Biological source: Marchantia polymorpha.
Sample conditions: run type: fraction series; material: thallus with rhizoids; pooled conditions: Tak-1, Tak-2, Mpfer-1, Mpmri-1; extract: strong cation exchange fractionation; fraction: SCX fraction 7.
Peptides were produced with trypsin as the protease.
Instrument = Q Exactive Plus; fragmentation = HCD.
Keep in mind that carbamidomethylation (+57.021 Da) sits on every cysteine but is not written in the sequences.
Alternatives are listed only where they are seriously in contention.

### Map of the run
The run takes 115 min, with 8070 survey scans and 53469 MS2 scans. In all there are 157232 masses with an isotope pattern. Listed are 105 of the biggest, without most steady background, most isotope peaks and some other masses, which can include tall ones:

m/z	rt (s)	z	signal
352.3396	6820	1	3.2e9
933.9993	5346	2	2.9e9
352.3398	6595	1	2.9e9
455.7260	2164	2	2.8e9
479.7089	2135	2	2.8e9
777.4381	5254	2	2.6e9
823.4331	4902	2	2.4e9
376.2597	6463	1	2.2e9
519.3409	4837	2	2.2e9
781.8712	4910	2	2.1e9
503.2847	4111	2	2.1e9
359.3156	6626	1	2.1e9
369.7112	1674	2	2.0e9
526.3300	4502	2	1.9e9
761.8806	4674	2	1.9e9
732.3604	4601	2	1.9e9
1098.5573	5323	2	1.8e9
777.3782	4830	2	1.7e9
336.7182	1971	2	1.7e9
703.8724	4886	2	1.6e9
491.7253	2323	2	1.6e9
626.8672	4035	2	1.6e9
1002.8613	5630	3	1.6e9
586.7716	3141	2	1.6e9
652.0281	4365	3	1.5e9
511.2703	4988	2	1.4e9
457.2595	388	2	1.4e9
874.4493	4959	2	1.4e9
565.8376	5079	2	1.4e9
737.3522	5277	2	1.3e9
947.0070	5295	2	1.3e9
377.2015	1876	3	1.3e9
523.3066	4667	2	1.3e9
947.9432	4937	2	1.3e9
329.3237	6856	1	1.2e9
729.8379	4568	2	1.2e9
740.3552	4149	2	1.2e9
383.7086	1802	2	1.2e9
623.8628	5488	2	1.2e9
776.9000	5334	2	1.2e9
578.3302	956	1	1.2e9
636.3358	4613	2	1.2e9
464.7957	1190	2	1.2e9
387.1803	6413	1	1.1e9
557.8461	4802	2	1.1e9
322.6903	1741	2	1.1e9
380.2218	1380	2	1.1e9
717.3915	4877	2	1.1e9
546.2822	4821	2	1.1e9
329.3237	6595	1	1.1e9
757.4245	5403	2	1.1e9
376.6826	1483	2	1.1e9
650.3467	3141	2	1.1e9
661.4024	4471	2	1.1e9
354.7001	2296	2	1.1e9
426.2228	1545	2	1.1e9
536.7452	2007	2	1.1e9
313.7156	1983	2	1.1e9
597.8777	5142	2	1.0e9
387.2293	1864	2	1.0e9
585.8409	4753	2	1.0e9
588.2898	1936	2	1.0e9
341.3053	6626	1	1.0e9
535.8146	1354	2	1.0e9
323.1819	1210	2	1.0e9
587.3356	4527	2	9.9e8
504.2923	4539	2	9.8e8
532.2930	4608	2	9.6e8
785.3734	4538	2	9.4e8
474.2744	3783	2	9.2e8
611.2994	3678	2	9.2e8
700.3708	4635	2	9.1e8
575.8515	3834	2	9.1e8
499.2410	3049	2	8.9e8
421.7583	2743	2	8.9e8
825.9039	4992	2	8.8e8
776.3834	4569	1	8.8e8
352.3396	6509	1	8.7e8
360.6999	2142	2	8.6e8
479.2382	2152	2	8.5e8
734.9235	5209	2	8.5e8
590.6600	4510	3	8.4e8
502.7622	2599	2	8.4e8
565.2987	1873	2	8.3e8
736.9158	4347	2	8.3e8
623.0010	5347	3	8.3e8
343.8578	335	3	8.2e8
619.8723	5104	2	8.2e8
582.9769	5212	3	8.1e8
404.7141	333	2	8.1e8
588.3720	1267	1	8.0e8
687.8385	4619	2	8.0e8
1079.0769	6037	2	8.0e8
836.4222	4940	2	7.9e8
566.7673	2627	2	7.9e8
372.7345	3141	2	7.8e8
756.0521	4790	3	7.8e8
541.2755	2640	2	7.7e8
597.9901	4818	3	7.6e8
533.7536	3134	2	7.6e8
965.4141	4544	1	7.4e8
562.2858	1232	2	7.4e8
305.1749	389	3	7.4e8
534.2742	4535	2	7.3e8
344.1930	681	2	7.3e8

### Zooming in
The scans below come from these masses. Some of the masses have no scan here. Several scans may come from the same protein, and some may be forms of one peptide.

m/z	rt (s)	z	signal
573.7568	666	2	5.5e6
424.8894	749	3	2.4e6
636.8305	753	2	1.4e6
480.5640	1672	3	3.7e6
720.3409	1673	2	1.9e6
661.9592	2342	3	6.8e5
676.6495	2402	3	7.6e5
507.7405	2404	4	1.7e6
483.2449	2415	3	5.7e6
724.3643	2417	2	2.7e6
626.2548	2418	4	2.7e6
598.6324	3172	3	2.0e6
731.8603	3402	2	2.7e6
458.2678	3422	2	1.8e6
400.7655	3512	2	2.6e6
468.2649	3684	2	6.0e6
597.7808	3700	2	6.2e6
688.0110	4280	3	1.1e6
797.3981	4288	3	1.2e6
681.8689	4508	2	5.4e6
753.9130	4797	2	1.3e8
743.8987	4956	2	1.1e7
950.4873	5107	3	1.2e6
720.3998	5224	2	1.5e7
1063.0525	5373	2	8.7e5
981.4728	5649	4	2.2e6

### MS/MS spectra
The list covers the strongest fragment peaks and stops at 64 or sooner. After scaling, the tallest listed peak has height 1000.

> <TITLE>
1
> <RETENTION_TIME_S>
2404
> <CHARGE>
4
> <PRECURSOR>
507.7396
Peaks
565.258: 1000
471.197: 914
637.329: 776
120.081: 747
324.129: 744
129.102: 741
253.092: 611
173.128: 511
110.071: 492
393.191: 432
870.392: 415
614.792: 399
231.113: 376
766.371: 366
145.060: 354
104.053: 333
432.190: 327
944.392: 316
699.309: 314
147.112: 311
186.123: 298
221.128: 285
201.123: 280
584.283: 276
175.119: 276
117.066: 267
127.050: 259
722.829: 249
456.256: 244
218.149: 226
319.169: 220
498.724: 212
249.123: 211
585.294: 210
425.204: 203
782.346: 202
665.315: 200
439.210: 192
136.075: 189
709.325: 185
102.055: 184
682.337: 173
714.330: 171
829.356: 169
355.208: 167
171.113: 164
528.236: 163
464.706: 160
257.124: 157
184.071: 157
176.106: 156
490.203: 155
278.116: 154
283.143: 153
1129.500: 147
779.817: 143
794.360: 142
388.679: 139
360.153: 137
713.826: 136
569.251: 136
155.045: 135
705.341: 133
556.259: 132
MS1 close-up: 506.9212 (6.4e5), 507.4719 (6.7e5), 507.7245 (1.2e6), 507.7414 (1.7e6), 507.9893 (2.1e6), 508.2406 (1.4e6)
Candidate: DHAFIDTVGKDDEETHAK [almost certain, 99%]
Identified fragments: 102.055 (E immonium); 110.071 (H immonium); 120.081 (F immonium); 127.050 (b2++); 129.102 (y1-H2O); 147.112 (y1); 186.123 (int. GK); 201.123 (y2-NH3); 218.149 (y2); 253.092 (b2); 324.129 (b3); 355.208 (y3); 456.256 (y4); 471.197 (b4); 528.236 (y9-NH3++); 565.258 (y10++); 584.283 (b5); 585.294 (y5); 614.792 (y11++); 665.315 (y12++); 699.309 (b6); 713.826 (y13-H2O++); 714.330 (y13-H2O++ 13C); 722.829 (y13++); 782.346 (b7-H2O); 944.392 (y8); 1129.500 (y10)

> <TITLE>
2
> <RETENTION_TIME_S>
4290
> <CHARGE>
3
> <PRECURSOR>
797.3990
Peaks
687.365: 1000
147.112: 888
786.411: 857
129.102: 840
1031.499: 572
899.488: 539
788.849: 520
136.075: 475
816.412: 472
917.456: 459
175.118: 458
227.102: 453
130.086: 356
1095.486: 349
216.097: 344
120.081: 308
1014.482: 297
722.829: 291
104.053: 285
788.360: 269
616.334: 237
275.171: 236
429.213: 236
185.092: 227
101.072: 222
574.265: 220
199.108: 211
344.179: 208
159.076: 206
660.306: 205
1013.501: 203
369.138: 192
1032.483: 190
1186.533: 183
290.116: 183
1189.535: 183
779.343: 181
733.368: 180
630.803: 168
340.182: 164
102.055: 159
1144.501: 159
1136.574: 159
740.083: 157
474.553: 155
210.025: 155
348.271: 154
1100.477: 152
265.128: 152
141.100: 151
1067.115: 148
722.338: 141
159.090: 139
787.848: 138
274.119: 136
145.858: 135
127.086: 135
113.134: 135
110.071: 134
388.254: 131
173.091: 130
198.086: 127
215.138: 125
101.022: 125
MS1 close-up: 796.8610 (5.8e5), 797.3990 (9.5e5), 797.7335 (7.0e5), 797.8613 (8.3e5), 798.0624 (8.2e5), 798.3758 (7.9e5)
Candidate: KMDAQIVIGGTNMNTEANNLQK [almost certain, 99%]
Identified fragments: 102.055 (E immonium); 104.053 (M immonium); 129.102 (y1-H2O); 130.086 (y1-NH3); 147.112 (y1); 198.086 (int. GGT-H2O); 216.097 (int. GGT); 275.171 (y2); 344.179 (b6++); 388.254 (y3); 574.265 (b5); 616.334 (y5); 687.365 (y6); 786.411 (b7); 816.412 (y7); 899.488 (b8); 917.456 (y8); 1013.501 (y9-H2O); 1014.482 (y9-NH3); 1031.499 (y9)

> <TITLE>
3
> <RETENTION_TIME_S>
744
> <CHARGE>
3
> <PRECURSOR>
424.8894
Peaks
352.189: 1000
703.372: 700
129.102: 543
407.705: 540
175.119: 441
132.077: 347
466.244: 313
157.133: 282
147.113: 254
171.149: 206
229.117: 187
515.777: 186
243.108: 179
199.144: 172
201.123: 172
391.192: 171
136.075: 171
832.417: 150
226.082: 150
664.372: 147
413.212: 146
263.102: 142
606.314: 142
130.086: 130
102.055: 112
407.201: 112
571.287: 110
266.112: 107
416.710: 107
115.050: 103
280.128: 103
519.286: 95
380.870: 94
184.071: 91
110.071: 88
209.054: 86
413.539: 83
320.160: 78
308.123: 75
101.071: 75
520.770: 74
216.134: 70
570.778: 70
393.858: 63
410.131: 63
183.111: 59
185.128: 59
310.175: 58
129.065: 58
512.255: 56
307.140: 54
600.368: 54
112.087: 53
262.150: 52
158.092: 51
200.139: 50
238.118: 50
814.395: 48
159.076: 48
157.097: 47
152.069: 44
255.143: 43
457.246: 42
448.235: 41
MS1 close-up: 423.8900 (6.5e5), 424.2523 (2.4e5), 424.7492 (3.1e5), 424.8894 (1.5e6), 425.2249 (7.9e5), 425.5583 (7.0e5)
Candidate: NQVVEPSKSER [almost certain, 99%]
Identified fragments: 101.071 (Q immonium); 102.055 (E immonium); 112.087 (R-NH3 immonium); 158.092 (y1-NH3); 171.149 (int. VV-CO); 175.119 (y1); 199.144 (int. VV); 201.123 (int. VE-CO); 216.134 (int. SK); 226.082 (b2-NH3); 229.117 (int. VE); 243.108 (b2); 352.189 (y6++); 391.192 (y3); 407.705 (y7-H2O++); 416.710 (y7++); 466.244 (y8++); 515.777 (y9++); 519.286 (y4); 606.314 (y5); 703.372 (y6); 814.395 (y7-H2O); 832.417 (y7)

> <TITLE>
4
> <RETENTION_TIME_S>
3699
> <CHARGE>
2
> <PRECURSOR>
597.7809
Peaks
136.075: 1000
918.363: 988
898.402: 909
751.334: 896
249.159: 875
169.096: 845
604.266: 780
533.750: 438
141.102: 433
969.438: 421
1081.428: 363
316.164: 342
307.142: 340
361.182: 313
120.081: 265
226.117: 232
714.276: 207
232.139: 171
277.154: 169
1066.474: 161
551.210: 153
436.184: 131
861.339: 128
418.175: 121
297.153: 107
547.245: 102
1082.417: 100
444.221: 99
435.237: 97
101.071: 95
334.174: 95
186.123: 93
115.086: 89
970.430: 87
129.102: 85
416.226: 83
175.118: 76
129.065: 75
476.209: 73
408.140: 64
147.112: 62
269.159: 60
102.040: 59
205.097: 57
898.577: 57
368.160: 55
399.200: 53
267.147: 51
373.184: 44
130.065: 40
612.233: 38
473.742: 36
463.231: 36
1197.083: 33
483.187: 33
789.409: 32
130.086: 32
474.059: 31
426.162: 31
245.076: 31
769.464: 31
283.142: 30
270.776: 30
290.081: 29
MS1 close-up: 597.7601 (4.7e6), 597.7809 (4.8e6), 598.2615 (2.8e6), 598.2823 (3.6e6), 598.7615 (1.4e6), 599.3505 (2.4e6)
Candidate: GAPAFFGADEGR [almost certain, 99%]
Identified fragments: 101.071 (a2); 120.081 (F immonium); 129.065 (b2); 175.118 (y1); 226.117 (b3); 232.139 (y2); 269.159 (a4); 297.153 (b4); 316.164 (int. PAF); 361.182 (y3); 416.226 (a5); 444.221 (b5); 463.231 (int. PAFF); 476.209 (y4); 533.750 (y10++); 547.245 (y5); 604.266 (y6); 751.334 (y7); 898.402 (y8); 969.438 (y9)
Probably mixed in: IYGFYDECK, 2+, precursor 597.76. Ions: 147.112 (y1); 277.154 (b2); 307.142 (y2); 334.174 (b3); 436.184 (y3); 551.210 (y4); 714.276 (y5); 861.339 (y6); 918.363 (y7); 1081.428 (y8)

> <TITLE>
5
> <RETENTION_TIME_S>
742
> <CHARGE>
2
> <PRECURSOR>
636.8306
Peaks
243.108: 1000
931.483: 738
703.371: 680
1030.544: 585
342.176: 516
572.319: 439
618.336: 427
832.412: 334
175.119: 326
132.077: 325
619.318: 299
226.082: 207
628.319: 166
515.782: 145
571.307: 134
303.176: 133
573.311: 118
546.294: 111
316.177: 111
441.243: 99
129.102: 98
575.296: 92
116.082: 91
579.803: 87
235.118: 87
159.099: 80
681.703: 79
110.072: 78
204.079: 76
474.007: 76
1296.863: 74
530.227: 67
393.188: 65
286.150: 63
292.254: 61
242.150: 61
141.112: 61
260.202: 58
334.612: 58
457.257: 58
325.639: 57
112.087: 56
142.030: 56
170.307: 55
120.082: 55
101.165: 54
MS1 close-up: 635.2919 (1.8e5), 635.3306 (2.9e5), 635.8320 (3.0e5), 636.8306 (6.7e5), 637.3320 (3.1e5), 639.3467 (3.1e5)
Same neutral mass as scan 3, at another charge and at about the same time. Recurring here: that scan's b2, y1, y6, y7 and y9++.
Candidate: NQVVEPSKSER [almost certain, 99%]
Identified fragments: 112.087 (R-NH3 immonium); 175.119 (y1); 226.082 (b2-NH3); 243.108 (b2); 286.150 (y2-H2O); 342.176 (b3); 441.243 (b4); 515.782 (y9++); 579.803 (y10++); 628.319 (precursor-NH3++); 703.371 (y6); 832.412 (y7); 931.483 (y8); 1030.544 (y9)

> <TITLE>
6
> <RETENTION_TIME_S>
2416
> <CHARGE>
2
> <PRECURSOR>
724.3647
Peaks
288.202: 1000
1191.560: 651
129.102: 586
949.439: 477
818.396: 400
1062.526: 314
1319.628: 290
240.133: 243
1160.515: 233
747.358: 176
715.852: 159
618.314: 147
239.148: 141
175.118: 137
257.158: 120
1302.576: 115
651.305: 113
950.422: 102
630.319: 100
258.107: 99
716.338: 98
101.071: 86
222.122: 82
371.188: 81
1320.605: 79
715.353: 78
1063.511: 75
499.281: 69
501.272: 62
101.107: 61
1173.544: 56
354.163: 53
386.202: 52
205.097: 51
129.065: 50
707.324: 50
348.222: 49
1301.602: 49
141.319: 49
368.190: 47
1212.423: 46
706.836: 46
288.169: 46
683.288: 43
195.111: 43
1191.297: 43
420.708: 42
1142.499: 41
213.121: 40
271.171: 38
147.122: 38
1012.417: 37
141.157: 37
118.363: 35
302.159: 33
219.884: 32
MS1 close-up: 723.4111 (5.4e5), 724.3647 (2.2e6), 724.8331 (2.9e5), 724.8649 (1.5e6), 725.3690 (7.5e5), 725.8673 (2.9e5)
Candidate: KQELMAENTDLR [almost certain, 99%]
Identified fragments: 101.071 (Q immonium); 101.107 (a1); 175.118 (y1); 239.148 (b2-H2O); 240.133 (b2-NH3); 257.158 (b2); 258.107 (int. QE); 271.171 (y2-NH3); 288.202 (y2); 368.190 (b3-H2O); 371.188 (int. QEL); 386.202 (b3); 499.281 (b4); 618.314 (y5); 630.319 (b5); 651.305 (y11-H2O++); 715.353 (precursor-H2O++); 715.852 (precursor-NH3++); 747.358 (y6); 818.396 (y7); 949.439 (y8); 1062.526 (y9); 1142.499 (b10-H2O); 1160.515 (b10); 1173.544 (y10-H2O); 1191.560 (y10); 1301.602 (y11-H2O); 1302.576 (y11-NH3); 1319.628 (y11)

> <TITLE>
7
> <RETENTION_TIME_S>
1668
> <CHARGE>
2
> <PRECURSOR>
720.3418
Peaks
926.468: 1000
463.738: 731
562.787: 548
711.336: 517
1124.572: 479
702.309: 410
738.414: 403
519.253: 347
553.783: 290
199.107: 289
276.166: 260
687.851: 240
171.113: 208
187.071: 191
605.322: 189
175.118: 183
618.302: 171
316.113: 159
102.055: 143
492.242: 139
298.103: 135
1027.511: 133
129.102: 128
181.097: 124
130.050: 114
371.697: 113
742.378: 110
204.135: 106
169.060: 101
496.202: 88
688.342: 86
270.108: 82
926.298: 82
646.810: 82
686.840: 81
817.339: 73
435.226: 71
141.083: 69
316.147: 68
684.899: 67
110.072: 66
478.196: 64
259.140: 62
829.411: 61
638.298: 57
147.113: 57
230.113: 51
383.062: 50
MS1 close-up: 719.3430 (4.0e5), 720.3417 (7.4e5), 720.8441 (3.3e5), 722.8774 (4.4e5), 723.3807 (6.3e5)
Candidate: EGEPTPSHLSETR [almost certain, 99%]
Identified fragments: 102.055 (a1); 110.072 (H immonium); 169.060 (b2-H2O); 171.113 (int. PT-CO); 175.118 (y1); 181.097 (int. PT-H2O); 187.071 (b2); 199.107 (int. PT); 259.140 (y2-NH3); 276.166 (y2); 298.103 (b3-H2O); 316.113 (b3); 371.697 (y6++); 463.738 (y8++); 492.242 (y4); 496.202 (b5-H2O); 553.783 (y10-H2O++); 562.787 (y10++); 605.322 (y5); 618.302 (y11-H2O++); 646.810 (y12-H2O++); 711.336 (precursor-H2O++); 742.378 (y6); 817.339 (b8-H2O); 829.411 (y7); 926.468 (y8); 1027.511 (y9); 1124.572 (y10)

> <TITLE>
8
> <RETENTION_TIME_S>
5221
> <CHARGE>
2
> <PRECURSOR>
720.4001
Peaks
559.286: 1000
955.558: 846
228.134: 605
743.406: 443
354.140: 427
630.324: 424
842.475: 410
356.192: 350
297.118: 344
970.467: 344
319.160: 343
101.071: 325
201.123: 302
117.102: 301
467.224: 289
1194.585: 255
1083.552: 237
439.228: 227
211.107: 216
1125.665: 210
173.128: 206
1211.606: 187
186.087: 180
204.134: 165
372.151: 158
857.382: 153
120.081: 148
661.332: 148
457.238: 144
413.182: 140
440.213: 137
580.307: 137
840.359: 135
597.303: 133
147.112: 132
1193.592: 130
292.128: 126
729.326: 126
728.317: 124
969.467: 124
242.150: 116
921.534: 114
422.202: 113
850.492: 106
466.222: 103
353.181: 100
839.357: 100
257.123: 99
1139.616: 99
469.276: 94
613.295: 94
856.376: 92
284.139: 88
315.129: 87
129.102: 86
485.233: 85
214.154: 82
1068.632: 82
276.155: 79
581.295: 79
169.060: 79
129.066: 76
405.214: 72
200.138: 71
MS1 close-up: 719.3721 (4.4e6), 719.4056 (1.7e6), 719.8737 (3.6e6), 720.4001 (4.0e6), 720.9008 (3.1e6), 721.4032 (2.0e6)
Candidate: EGQGILVLAPWEK [almost certain, 99%]
Identified fragments: 101.071 (Q immonium); 129.102 (y1-H2O); 147.112 (y1); 169.060 (b2-H2O); 186.087 (int. GQ); 276.155 (y2); 284.139 (int. PW); 297.118 (b3-H2O); 315.129 (b3); 354.140 (b4-H2O); 356.192 (int. GQGI); 372.151 (b4); 413.182 (int. PWE); 457.238 (a5); 467.224 (b5-H2O); 469.276 (y8-H2O++); 485.233 (b5); 559.286 (y4); 580.307 (b6-H2O); 581.295 (b6-NH3); 613.295 (y5-NH3); 630.324 (y5); 743.406 (y6); 842.475 (y7); 955.558 (y8); 1125.665 (y10)

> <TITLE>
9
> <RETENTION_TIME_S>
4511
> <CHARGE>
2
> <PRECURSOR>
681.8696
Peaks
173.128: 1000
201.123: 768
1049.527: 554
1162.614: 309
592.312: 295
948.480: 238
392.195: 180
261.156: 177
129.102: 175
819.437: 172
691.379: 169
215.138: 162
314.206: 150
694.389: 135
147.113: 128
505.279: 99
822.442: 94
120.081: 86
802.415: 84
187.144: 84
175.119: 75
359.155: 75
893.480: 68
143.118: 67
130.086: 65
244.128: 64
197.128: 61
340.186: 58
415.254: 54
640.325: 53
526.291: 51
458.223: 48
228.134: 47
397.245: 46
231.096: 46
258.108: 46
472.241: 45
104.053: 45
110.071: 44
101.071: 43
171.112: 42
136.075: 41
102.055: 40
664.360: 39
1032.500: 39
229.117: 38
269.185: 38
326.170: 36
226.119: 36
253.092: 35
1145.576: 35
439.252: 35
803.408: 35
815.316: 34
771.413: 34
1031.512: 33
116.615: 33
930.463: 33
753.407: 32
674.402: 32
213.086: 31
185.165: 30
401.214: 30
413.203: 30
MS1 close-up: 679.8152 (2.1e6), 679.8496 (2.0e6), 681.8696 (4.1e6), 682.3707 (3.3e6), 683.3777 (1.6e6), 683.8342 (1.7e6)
Candidate: SIITEQVSLMNK [almost certain, 99%]
Identified fragments: 101.071 (Q immonium); 102.055 (E immonium); 104.053 (M immonium); 129.102 (y1-H2O); 130.086 (y1-NH3); 147.113 (y1); 173.128 (a2); 187.144 (int. IT-CO); 197.128 (int. IT-H2O); 201.123 (b2); 213.086 (int. TE-H2O); 215.138 (int. IT); 228.134 (int. QV); 231.096 (int. TE); 244.128 (y2-NH3); 258.108 (int. EQ); 261.156 (y2); 314.206 (b3); 359.155 (int. TEQ); 392.195 (y3); 397.245 (b4-H2O); 401.214 (y7-H2O++); 415.254 (b4); 458.223 (int. TEQV); 472.241 (int. ITEQ); 505.279 (y4); 526.291 (b5-H2O); 592.312 (y5); 691.379 (y6); 753.407 (b7-H2O); 802.415 (y7-NH3); 819.437 (y7); 930.463 (y8-H2O); 948.480 (y8); 1031.512 (y9-H2O); 1032.500 (y9-NH3); 1049.527 (y9); 1145.576 (y10-NH3); 1162.614 (y10)

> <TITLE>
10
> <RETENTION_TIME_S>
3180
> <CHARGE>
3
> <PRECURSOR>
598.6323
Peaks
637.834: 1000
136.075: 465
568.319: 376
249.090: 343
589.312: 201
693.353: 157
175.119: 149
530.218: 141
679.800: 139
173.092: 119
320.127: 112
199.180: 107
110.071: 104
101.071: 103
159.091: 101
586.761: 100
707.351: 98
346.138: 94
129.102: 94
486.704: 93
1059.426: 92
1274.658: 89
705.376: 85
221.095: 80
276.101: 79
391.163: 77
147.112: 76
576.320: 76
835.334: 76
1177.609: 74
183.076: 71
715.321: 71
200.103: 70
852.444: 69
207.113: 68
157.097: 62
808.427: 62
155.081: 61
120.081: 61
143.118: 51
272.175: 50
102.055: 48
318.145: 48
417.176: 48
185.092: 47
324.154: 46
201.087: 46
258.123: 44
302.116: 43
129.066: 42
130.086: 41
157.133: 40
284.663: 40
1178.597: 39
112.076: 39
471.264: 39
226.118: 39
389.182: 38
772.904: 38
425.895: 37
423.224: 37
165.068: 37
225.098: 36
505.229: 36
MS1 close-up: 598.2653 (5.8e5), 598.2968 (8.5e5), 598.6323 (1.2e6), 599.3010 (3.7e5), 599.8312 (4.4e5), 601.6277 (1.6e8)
Candidate: M(+15.99)TAAQPPEVFHPPAQR picked at isotope +1 [almost certain, 99%]
Identified fragments: 101.071 (Q immonium); 102.055 (E immonium); 110.071 (H immonium); 120.081 (F immonium); 155.081 (int. TA-H2O); 173.092 (int. TA); 175.119 (y1); 185.092 (b2-CH4SO); 200.103 (int. AQ); 221.095 (a2); 226.118 (int. QP); 249.090 (b2); 284.663 (y5++); 302.116 (b3-H2O); 320.127 (b3); 324.154 (int. PPE); 391.163 (b4); 423.224 (int. PPEV); 471.264 (y4); 568.319 (y5); 589.312 (y10++); 637.834 (y11++); 693.353 (y12-NH3++); 705.376 (y6); 707.351 (int. PPEVFH); 772.904 (y14++); 852.444 (y7); 1177.609 (y10); 1274.658 (y11)

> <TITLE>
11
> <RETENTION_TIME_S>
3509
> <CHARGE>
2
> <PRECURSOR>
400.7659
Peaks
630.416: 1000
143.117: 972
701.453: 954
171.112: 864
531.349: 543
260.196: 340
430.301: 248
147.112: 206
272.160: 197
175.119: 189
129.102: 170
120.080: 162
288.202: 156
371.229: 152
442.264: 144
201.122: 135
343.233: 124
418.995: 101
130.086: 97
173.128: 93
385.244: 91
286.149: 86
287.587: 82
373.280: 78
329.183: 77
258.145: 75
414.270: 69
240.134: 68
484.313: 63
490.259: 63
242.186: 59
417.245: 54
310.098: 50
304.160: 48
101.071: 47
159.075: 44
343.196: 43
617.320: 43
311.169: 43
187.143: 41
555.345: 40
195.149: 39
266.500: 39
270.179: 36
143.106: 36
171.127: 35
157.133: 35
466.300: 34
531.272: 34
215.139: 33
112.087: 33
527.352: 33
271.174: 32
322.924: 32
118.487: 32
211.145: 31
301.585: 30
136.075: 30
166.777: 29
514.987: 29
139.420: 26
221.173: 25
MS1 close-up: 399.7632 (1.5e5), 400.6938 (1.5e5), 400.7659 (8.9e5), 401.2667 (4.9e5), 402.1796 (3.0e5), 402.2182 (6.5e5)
Candidate: VAVTGLLK [almost certain, 99%]
Identified fragments: 129.102 (y1-H2O); 130.086 (y1-NH3); 143.117 (a2); 147.112 (y1); 159.075 (int. TG); 171.112 (b2); 173.128 (int. VT-CO); 201.122 (int. VT); 240.134 (int. VTG-H2O); 242.186 (a3); 258.145 (int. VTG); 260.196 (y2); 270.179 (b3); 272.160 (int. AVT); 329.183 (int. AVTG); 343.233 (a4); 371.229 (b4); 373.280 (y3); 385.244 (int. TGLL); 430.301 (y4); 531.349 (y5); 630.416 (y6); 701.453 (y7)

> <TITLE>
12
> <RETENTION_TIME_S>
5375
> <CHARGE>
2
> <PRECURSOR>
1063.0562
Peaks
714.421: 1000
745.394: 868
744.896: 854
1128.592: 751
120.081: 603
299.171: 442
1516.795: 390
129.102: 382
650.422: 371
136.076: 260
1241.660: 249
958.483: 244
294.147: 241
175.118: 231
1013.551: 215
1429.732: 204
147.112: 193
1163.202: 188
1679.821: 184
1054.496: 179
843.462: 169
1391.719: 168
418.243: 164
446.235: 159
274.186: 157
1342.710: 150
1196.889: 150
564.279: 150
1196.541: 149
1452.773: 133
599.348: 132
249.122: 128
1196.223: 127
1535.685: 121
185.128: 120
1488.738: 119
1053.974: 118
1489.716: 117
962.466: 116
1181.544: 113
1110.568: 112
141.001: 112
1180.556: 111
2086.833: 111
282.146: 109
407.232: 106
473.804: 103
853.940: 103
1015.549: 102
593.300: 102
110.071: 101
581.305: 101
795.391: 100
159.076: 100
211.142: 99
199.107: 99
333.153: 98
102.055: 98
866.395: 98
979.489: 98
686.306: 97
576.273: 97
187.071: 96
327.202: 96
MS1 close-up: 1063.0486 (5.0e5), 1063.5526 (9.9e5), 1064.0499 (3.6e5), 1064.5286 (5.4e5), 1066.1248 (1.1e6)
Candidate: LANFYSSTLGLDEPPLLM(+15.99)K [highly likely, 90%]
Identified fragments: 102.055 (E immonium); 120.081 (F immonium); 129.102 (y1-H2O); 136.076 (Y immonium); 147.112 (y1); 185.128 (b2); 211.142 (int. PL); 282.146 (b3-NH3); 294.147 (y2); 299.171 (b3); 333.153 (int. ANF); 407.232 (y3); 418.243 (a4); 446.235 (b4); 650.422 (y6-CH4SO); 714.421 (y6); 843.462 (y7); 866.395 (b8-H2O); 958.483 (y8); 962.466 (y17-NH3++); 979.489 (b9-H2O); 1110.568 (y10-H2O); 1128.592 (y10); 1241.660 (y11); 1342.710 (y12); 1516.795 (y14)

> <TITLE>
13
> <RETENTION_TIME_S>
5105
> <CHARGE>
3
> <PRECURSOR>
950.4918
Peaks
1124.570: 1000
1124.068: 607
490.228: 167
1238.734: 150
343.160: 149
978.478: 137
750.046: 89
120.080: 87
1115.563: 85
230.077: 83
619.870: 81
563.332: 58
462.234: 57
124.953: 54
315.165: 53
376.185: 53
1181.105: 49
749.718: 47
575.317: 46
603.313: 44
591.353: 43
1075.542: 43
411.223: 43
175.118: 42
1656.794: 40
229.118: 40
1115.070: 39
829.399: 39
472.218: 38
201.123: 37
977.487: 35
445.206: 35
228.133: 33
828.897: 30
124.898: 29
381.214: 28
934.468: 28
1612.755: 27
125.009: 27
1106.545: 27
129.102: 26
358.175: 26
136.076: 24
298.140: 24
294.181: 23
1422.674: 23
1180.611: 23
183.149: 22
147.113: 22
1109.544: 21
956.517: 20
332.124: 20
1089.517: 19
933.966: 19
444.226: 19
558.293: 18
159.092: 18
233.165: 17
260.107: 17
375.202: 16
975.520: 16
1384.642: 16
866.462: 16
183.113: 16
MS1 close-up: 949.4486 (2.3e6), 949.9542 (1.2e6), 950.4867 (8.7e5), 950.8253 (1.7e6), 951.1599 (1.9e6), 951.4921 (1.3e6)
Candidate: DGGLFIPPVSPLPHSSGSETGSINQISR [highly likely, 90%]
Identified fragments: 120.080 (F immonium); 175.118 (y1); 228.133 (int. GGL); 230.077 (b3); 294.181 (int. PPV); 315.165 (a4); 343.160 (b4); 375.202 (int. GGLF); 381.214 (int. PPVS); 462.234 (a5); 472.218 (b5-H2O); 490.228 (b5); 575.317 (a6); 591.353 (int. PPVSPL); 603.313 (b6); 828.897 (y16++); 829.399 (y16++ 13C); 933.966 (y18++); 934.468 (y18++ 13C); 975.520 (y9); 977.487 (y19++); 1075.542 (y21++); 1115.070 (y22-H2O++); 1115.563 (y22-NH3++); 1124.068 (y22++); 1124.570 (y22++ 13C); 1180.611 (y23++); 1181.105 (y23++ 13C); 1422.674 (y14); 1656.794 (y16)

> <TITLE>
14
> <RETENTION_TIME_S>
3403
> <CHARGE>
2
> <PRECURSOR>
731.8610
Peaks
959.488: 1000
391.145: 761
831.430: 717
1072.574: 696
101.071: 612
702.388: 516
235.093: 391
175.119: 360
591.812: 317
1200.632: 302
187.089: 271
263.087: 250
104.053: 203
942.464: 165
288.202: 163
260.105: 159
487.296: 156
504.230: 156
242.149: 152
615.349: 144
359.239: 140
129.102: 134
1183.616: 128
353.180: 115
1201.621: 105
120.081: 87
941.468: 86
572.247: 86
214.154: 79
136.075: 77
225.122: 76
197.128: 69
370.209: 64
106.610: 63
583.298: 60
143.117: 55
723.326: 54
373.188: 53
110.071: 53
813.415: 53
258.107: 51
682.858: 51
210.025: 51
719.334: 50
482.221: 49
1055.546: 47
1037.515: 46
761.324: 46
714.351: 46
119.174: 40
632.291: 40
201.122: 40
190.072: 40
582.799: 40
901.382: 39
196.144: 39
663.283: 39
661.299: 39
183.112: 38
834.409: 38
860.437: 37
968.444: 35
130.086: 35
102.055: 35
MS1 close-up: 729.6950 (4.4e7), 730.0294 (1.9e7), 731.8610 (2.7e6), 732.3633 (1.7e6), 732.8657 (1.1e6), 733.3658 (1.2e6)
Candidate: MMQLQESQQALR [almost certain, 99%]
Identified fragments: 101.071 (Q immonium); 102.055 (E immonium); 104.053 (M immonium); 175.119 (y1); 214.154 (int. QL-CO); 235.093 (a2); 242.149 (int. QL); 258.107 (int. QE); 260.105 (int. MQ); 263.087 (b2); 288.202 (y2); 359.239 (y3); 370.209 (int. QLQ); 373.188 (int. MQL); 391.145 (b3); 487.296 (y4); 504.230 (b4); 591.812 (y10-H2O++); 615.349 (y5); 632.291 (b5); 702.388 (y6); 761.324 (b6); 813.415 (y7-H2O); 831.430 (y7); 941.468 (y8-H2O); 942.464 (y8-NH3); 959.488 (y8); 1055.546 (y9-NH3); 1072.574 (y9); 1200.632 (y10)

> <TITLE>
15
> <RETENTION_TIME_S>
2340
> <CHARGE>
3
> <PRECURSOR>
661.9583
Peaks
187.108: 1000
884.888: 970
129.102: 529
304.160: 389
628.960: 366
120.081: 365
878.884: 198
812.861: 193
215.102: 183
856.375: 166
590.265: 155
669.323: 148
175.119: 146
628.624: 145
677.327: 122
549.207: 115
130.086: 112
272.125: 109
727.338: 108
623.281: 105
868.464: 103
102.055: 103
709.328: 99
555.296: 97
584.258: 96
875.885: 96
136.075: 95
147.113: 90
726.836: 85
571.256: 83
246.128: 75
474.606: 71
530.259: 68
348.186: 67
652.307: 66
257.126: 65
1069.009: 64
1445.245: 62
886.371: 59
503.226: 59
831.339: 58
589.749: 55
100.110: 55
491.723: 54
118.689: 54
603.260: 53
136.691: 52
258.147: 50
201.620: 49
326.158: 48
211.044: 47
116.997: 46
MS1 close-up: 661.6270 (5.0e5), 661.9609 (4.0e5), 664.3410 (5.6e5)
Candidate: DVGSGDDFGKDSVERDER picked at isotope +1 [highly likely, 90%]
Identified fragments: 102.055 (E immonium); 120.081 (F immonium); 175.119 (y1); 187.108 (a2); 215.102 (b2); 272.125 (b3); 304.160 (y2); 503.226 (y8++); 571.256 (y15+++); 590.265 (y16+++); 623.281 (y17+++); 669.323 (y11++); 726.836 (y12++); 727.338 (y12++ 13C); 812.861 (y14++); 856.375 (y15++); 875.885 (y16-H2O++); 884.888 (y16++)

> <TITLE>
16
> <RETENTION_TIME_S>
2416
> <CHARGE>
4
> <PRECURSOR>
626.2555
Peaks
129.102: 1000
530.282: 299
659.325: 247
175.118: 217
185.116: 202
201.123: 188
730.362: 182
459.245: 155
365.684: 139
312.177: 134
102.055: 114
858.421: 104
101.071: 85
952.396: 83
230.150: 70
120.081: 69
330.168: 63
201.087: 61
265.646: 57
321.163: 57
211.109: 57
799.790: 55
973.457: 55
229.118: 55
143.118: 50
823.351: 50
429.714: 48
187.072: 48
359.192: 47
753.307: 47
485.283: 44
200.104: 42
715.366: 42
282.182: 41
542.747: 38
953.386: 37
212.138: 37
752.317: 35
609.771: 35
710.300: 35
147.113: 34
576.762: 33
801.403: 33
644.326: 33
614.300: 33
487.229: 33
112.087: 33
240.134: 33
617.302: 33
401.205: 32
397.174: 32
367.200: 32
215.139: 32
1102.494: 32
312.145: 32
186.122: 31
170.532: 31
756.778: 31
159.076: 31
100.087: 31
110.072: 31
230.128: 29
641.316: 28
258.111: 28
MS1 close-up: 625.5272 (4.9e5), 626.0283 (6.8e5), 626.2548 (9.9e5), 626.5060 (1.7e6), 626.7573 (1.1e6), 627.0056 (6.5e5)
Candidate: no confident match

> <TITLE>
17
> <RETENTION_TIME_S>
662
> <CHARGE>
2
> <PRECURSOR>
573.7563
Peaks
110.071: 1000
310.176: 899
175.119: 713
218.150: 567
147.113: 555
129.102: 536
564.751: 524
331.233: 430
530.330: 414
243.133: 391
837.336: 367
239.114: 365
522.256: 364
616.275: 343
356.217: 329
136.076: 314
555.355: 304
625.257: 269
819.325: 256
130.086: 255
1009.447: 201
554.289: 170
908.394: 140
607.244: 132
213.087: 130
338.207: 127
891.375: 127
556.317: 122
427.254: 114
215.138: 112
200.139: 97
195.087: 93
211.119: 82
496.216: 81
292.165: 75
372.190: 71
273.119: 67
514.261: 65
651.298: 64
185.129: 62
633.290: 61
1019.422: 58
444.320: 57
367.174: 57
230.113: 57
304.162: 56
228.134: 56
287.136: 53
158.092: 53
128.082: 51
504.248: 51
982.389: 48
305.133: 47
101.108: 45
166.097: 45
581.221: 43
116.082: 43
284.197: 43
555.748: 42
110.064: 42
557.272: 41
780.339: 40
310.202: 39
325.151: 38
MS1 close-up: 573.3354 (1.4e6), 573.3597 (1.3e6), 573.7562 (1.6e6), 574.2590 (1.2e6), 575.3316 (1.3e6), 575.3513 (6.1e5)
Candidate: HTQEEPDYK [almost certain, 99%]
Identified fragments: 101.108 (K immonium); 110.071 (H immonium); 129.102 (y1-H2O); 130.086 (y1-NH3); 136.076 (Y immonium); 147.113 (y1); 211.119 (a2); 213.087 (int. PD); 230.113 (int. TQ); 239.114 (b2); 292.165 (y2-H2O); 310.176 (y2); 367.174 (b3); 496.216 (b4); 504.248 (y4-H2O); 522.256 (y4); 564.751 (precursor-H2O++); 607.244 (b5-H2O); 625.257 (b5); 633.290 (y5-H2O); 651.298 (y5); 780.339 (y6); 819.325 (b7-H2O); 837.336 (b7); 891.375 (y7-NH3); 908.394 (y7); 982.389 (b8-H2O); 1009.447 (y8)

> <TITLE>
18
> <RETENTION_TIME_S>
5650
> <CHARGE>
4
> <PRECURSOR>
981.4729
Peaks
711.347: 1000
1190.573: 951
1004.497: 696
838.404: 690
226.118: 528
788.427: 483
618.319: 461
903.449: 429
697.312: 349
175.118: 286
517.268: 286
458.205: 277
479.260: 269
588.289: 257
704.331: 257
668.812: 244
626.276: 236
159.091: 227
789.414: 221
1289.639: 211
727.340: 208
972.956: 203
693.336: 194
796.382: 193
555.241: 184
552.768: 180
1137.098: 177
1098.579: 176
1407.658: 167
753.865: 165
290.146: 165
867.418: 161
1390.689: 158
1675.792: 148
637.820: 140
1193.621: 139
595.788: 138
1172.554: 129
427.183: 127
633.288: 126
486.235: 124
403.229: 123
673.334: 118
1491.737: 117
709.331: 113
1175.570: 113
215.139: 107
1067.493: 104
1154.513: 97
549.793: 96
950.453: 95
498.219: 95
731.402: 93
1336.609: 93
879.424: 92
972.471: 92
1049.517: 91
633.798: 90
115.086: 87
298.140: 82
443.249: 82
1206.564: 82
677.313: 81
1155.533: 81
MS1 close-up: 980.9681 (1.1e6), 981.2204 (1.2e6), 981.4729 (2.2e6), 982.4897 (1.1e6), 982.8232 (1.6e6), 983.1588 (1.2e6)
Candidate: no reliable match

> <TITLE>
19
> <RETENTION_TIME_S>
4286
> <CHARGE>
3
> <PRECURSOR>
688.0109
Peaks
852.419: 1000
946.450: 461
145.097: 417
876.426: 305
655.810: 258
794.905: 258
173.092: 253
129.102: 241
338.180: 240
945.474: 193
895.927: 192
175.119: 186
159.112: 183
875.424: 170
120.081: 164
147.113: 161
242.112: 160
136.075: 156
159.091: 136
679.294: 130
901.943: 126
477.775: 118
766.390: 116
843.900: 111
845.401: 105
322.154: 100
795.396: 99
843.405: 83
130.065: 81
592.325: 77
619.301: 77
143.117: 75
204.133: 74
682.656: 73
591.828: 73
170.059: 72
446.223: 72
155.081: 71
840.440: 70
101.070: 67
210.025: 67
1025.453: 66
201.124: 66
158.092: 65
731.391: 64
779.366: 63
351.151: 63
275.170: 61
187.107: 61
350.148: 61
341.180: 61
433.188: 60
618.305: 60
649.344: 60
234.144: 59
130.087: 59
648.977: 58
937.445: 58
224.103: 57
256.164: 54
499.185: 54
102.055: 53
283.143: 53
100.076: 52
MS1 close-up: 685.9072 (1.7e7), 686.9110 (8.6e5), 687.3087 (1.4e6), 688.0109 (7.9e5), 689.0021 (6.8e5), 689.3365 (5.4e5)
Candidate: ATSVN(+0.98)GSFDLDRPSTPLAGR [highly likely, 90%]
Identified fragments: 120.081 (F immonium); 145.097 (a2); 155.081 (b2-H2O); 158.092 (y1-NH3); 159.112 (int. SV-CO); 173.092 (b2); 175.119 (y1); 187.107 (int. SV); 242.112 (b3-H2O); 341.180 (b4-H2O); 477.775 (y9++); 591.828 (y11++); 592.325 (y11++ 13C); 649.344 (y12++); 766.390 (y14++); 794.905 (y15++); 843.405 (y16-H2O++); 843.900 (y16-NH3++); 852.419 (y16++); 901.943 (y17++); 945.474 (y18++)

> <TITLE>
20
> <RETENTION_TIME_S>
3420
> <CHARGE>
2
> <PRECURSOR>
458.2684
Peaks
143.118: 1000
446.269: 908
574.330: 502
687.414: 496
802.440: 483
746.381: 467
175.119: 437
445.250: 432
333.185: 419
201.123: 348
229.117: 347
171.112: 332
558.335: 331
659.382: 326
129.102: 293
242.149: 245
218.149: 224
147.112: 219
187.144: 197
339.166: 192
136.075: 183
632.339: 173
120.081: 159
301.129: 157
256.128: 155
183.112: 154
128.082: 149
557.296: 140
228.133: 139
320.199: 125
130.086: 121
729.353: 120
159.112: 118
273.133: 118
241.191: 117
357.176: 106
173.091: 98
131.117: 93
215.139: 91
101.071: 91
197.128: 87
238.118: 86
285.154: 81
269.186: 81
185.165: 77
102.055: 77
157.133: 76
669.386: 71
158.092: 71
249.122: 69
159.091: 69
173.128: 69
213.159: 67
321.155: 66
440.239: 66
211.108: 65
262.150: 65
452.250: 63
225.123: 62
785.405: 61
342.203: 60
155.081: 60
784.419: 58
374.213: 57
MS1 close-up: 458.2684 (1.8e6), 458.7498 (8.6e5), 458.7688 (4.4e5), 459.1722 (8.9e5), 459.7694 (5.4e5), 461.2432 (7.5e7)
Candidate: LDLQIASR [almost certain, 99%]
Identified fragments: 101.071 (Q immonium); 158.092 (y1-NH3); 175.119 (y1); 201.123 (a2); 211.108 (b2-H2O); 229.117 (b2); 262.150 (y2); 333.185 (y3); 342.203 (b3); 357.176 (int. DLQ); 446.269 (y4); 452.250 (b4-H2O); 557.296 (y5-NH3); 574.330 (y5); 687.414 (y6); 784.419 (y7-H2O); 785.405 (y7-NH3); 802.440 (y7)

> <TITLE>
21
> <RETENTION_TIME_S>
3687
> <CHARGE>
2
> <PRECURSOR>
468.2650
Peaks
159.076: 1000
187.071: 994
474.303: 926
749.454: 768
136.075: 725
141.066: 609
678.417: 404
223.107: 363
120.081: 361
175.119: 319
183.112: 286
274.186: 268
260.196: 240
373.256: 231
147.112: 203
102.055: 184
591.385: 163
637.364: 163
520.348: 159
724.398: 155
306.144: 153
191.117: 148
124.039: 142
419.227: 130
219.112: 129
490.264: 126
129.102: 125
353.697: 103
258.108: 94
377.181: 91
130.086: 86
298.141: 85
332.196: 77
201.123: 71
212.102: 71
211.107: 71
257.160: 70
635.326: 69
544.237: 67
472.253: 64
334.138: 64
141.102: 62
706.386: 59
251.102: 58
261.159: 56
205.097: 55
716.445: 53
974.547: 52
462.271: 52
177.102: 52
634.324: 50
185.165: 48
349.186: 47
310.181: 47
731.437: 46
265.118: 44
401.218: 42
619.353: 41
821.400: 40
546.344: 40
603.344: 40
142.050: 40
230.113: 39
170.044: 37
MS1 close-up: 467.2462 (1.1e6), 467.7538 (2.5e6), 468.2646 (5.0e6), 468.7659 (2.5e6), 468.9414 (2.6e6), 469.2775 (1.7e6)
Candidate: GEASAFLLK [highly likely, 95%]
Identified fragments: 102.055 (E immonium); 120.081 (F immonium); 129.102 (y1-H2O); 130.086 (y1-NH3); 147.112 (y1); 159.076 (a2); 187.071 (b2); 230.113 (a3); 258.108 (b3); 260.196 (y2); 306.144 (int. SAF); 332.196 (int. AFL); 377.181 (int. ASAF); 419.227 (int. SAFL); 520.348 (y4); 591.385 (y5); 678.417 (y6); 731.437 (y7-H2O); 749.454 (y7)

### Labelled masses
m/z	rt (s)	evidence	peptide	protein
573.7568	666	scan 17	HTQEEPDYK	ATP-dependent RNA helicase (A0AAF6BX69)
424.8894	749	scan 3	NQVVEPSKSER	2'-phosphotransferase (A0A176WAP8)
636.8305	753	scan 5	NQVVEPSKSER	2'-phosphotransferase (A0A176WAP8)
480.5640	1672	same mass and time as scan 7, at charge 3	EGEPTPSHLSETR	ATP-dependent RNA helicase (A0AAF6BX69)
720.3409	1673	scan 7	EGEPTPSHLSETR	ATP-dependent RNA helicase (A0AAF6BX69)
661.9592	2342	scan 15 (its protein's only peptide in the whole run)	DVGSGDDFGKDSVERDER picked at isotope +1	MATH domain-containing protein (A0A176W3F7) (rests on one peptide)
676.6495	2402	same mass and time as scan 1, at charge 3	DHAFIDTVGKDDEETHAK	ATP-dependent RNA helicase (A0AAF6BX69)
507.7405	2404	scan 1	DHAFIDTVGKDDEETHAK	ATP-dependent RNA helicase (A0AAF6BX69)
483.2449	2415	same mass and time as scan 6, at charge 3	KQELMAENTDLR	Uncharacterized protein (A0A2R6XCG7)
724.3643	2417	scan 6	KQELMAENTDLR	Uncharacterized protein (A0A2R6XCG7)
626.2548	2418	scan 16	unknown	-
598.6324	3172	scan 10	M(+15.99)TAAQPPEVFHPPAQR picked at isotope +1	2'-phosphotransferase (A0A176WAP8)
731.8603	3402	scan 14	MMQLQESQQALR	Uncharacterized protein (A0A2R6XCG7)
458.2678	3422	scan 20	LDLQIASR	COMM domain-containing protein (A0AAF6AN67)
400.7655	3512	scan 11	VAVTGLLK	COMM domain-containing protein (A0AAF6AN67)
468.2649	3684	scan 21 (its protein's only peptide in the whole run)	GEASAFLLK	FBD domain-containing protein (A0A176WRV8) (rests on one peptide)
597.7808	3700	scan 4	GAPAFFGADEGR	Uncharacterized protein (A0A2R6XCG7)
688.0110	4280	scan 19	ATSVN(+0.98)GSFDLDRPSTPLAGR	Uncharacterized protein (A0A2R6XCG7)
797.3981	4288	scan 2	KMDAQIVIGGTNMNTEANNLQK	ATP-dependent RNA helicase (A0AAF6BX69)
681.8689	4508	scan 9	SIITEQVSLMNK	Uncharacterized protein (A0A2R6XCG7)
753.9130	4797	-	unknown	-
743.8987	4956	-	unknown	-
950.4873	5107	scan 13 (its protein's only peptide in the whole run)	DGGLFIPPVSPLPHSSGSETGSINQISR	MATH domain-containing protein (A0A176W3F7) (rests on one peptide)
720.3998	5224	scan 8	EGQGILVLAPWEK	ATP-dependent RNA helicase (A0AAF6BX69)
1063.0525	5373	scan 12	LANFYSSTLGLDEPPLLM(+15.99)K	ATP-dependent RNA helicase (A0AAF6BX69)
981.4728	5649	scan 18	unknown	-

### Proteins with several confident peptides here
- Scans 1, 2, 7, 8, 12 and 17: 6 peptides of ATP-dependent RNA helicase (Mp_7g07740, A0AAF6BX69). These scans cover residues 391-403, 508-529, 614-631, 655-663, 759-771 and 837-855 of its 871 residues.
- Scans 3, 5 and 10: 2 peptides of 2'-phosphotransferase (AXG93_1112s1370, A0A176WAP8). These scans cover residues 204-219 and 259-269 of its 562 residues.
- Scans 4, 6, 9, 14 and 19: 5 peptides of Uncharacterized protein (MARPO_0023s0050, A0A2R6XCG7). These scans cover residues 230-241, 264-283, 313-324, 345-356 and 374-385 of its 813 residues.
- Scans 11 and 20: 2 peptides of COMM domain-containing protein (Mp_1g09170, A0AAF6AN67). These scans cover residues 29-36 and 131-138 of its 212 residues.
- Scans 13 and 15: 2 peptides of MATH domain-containing protein (AXG93_1774s1150, A0A176W3F7). These scans cover residues 420-437 and 1074-1101 of its 1394 residues.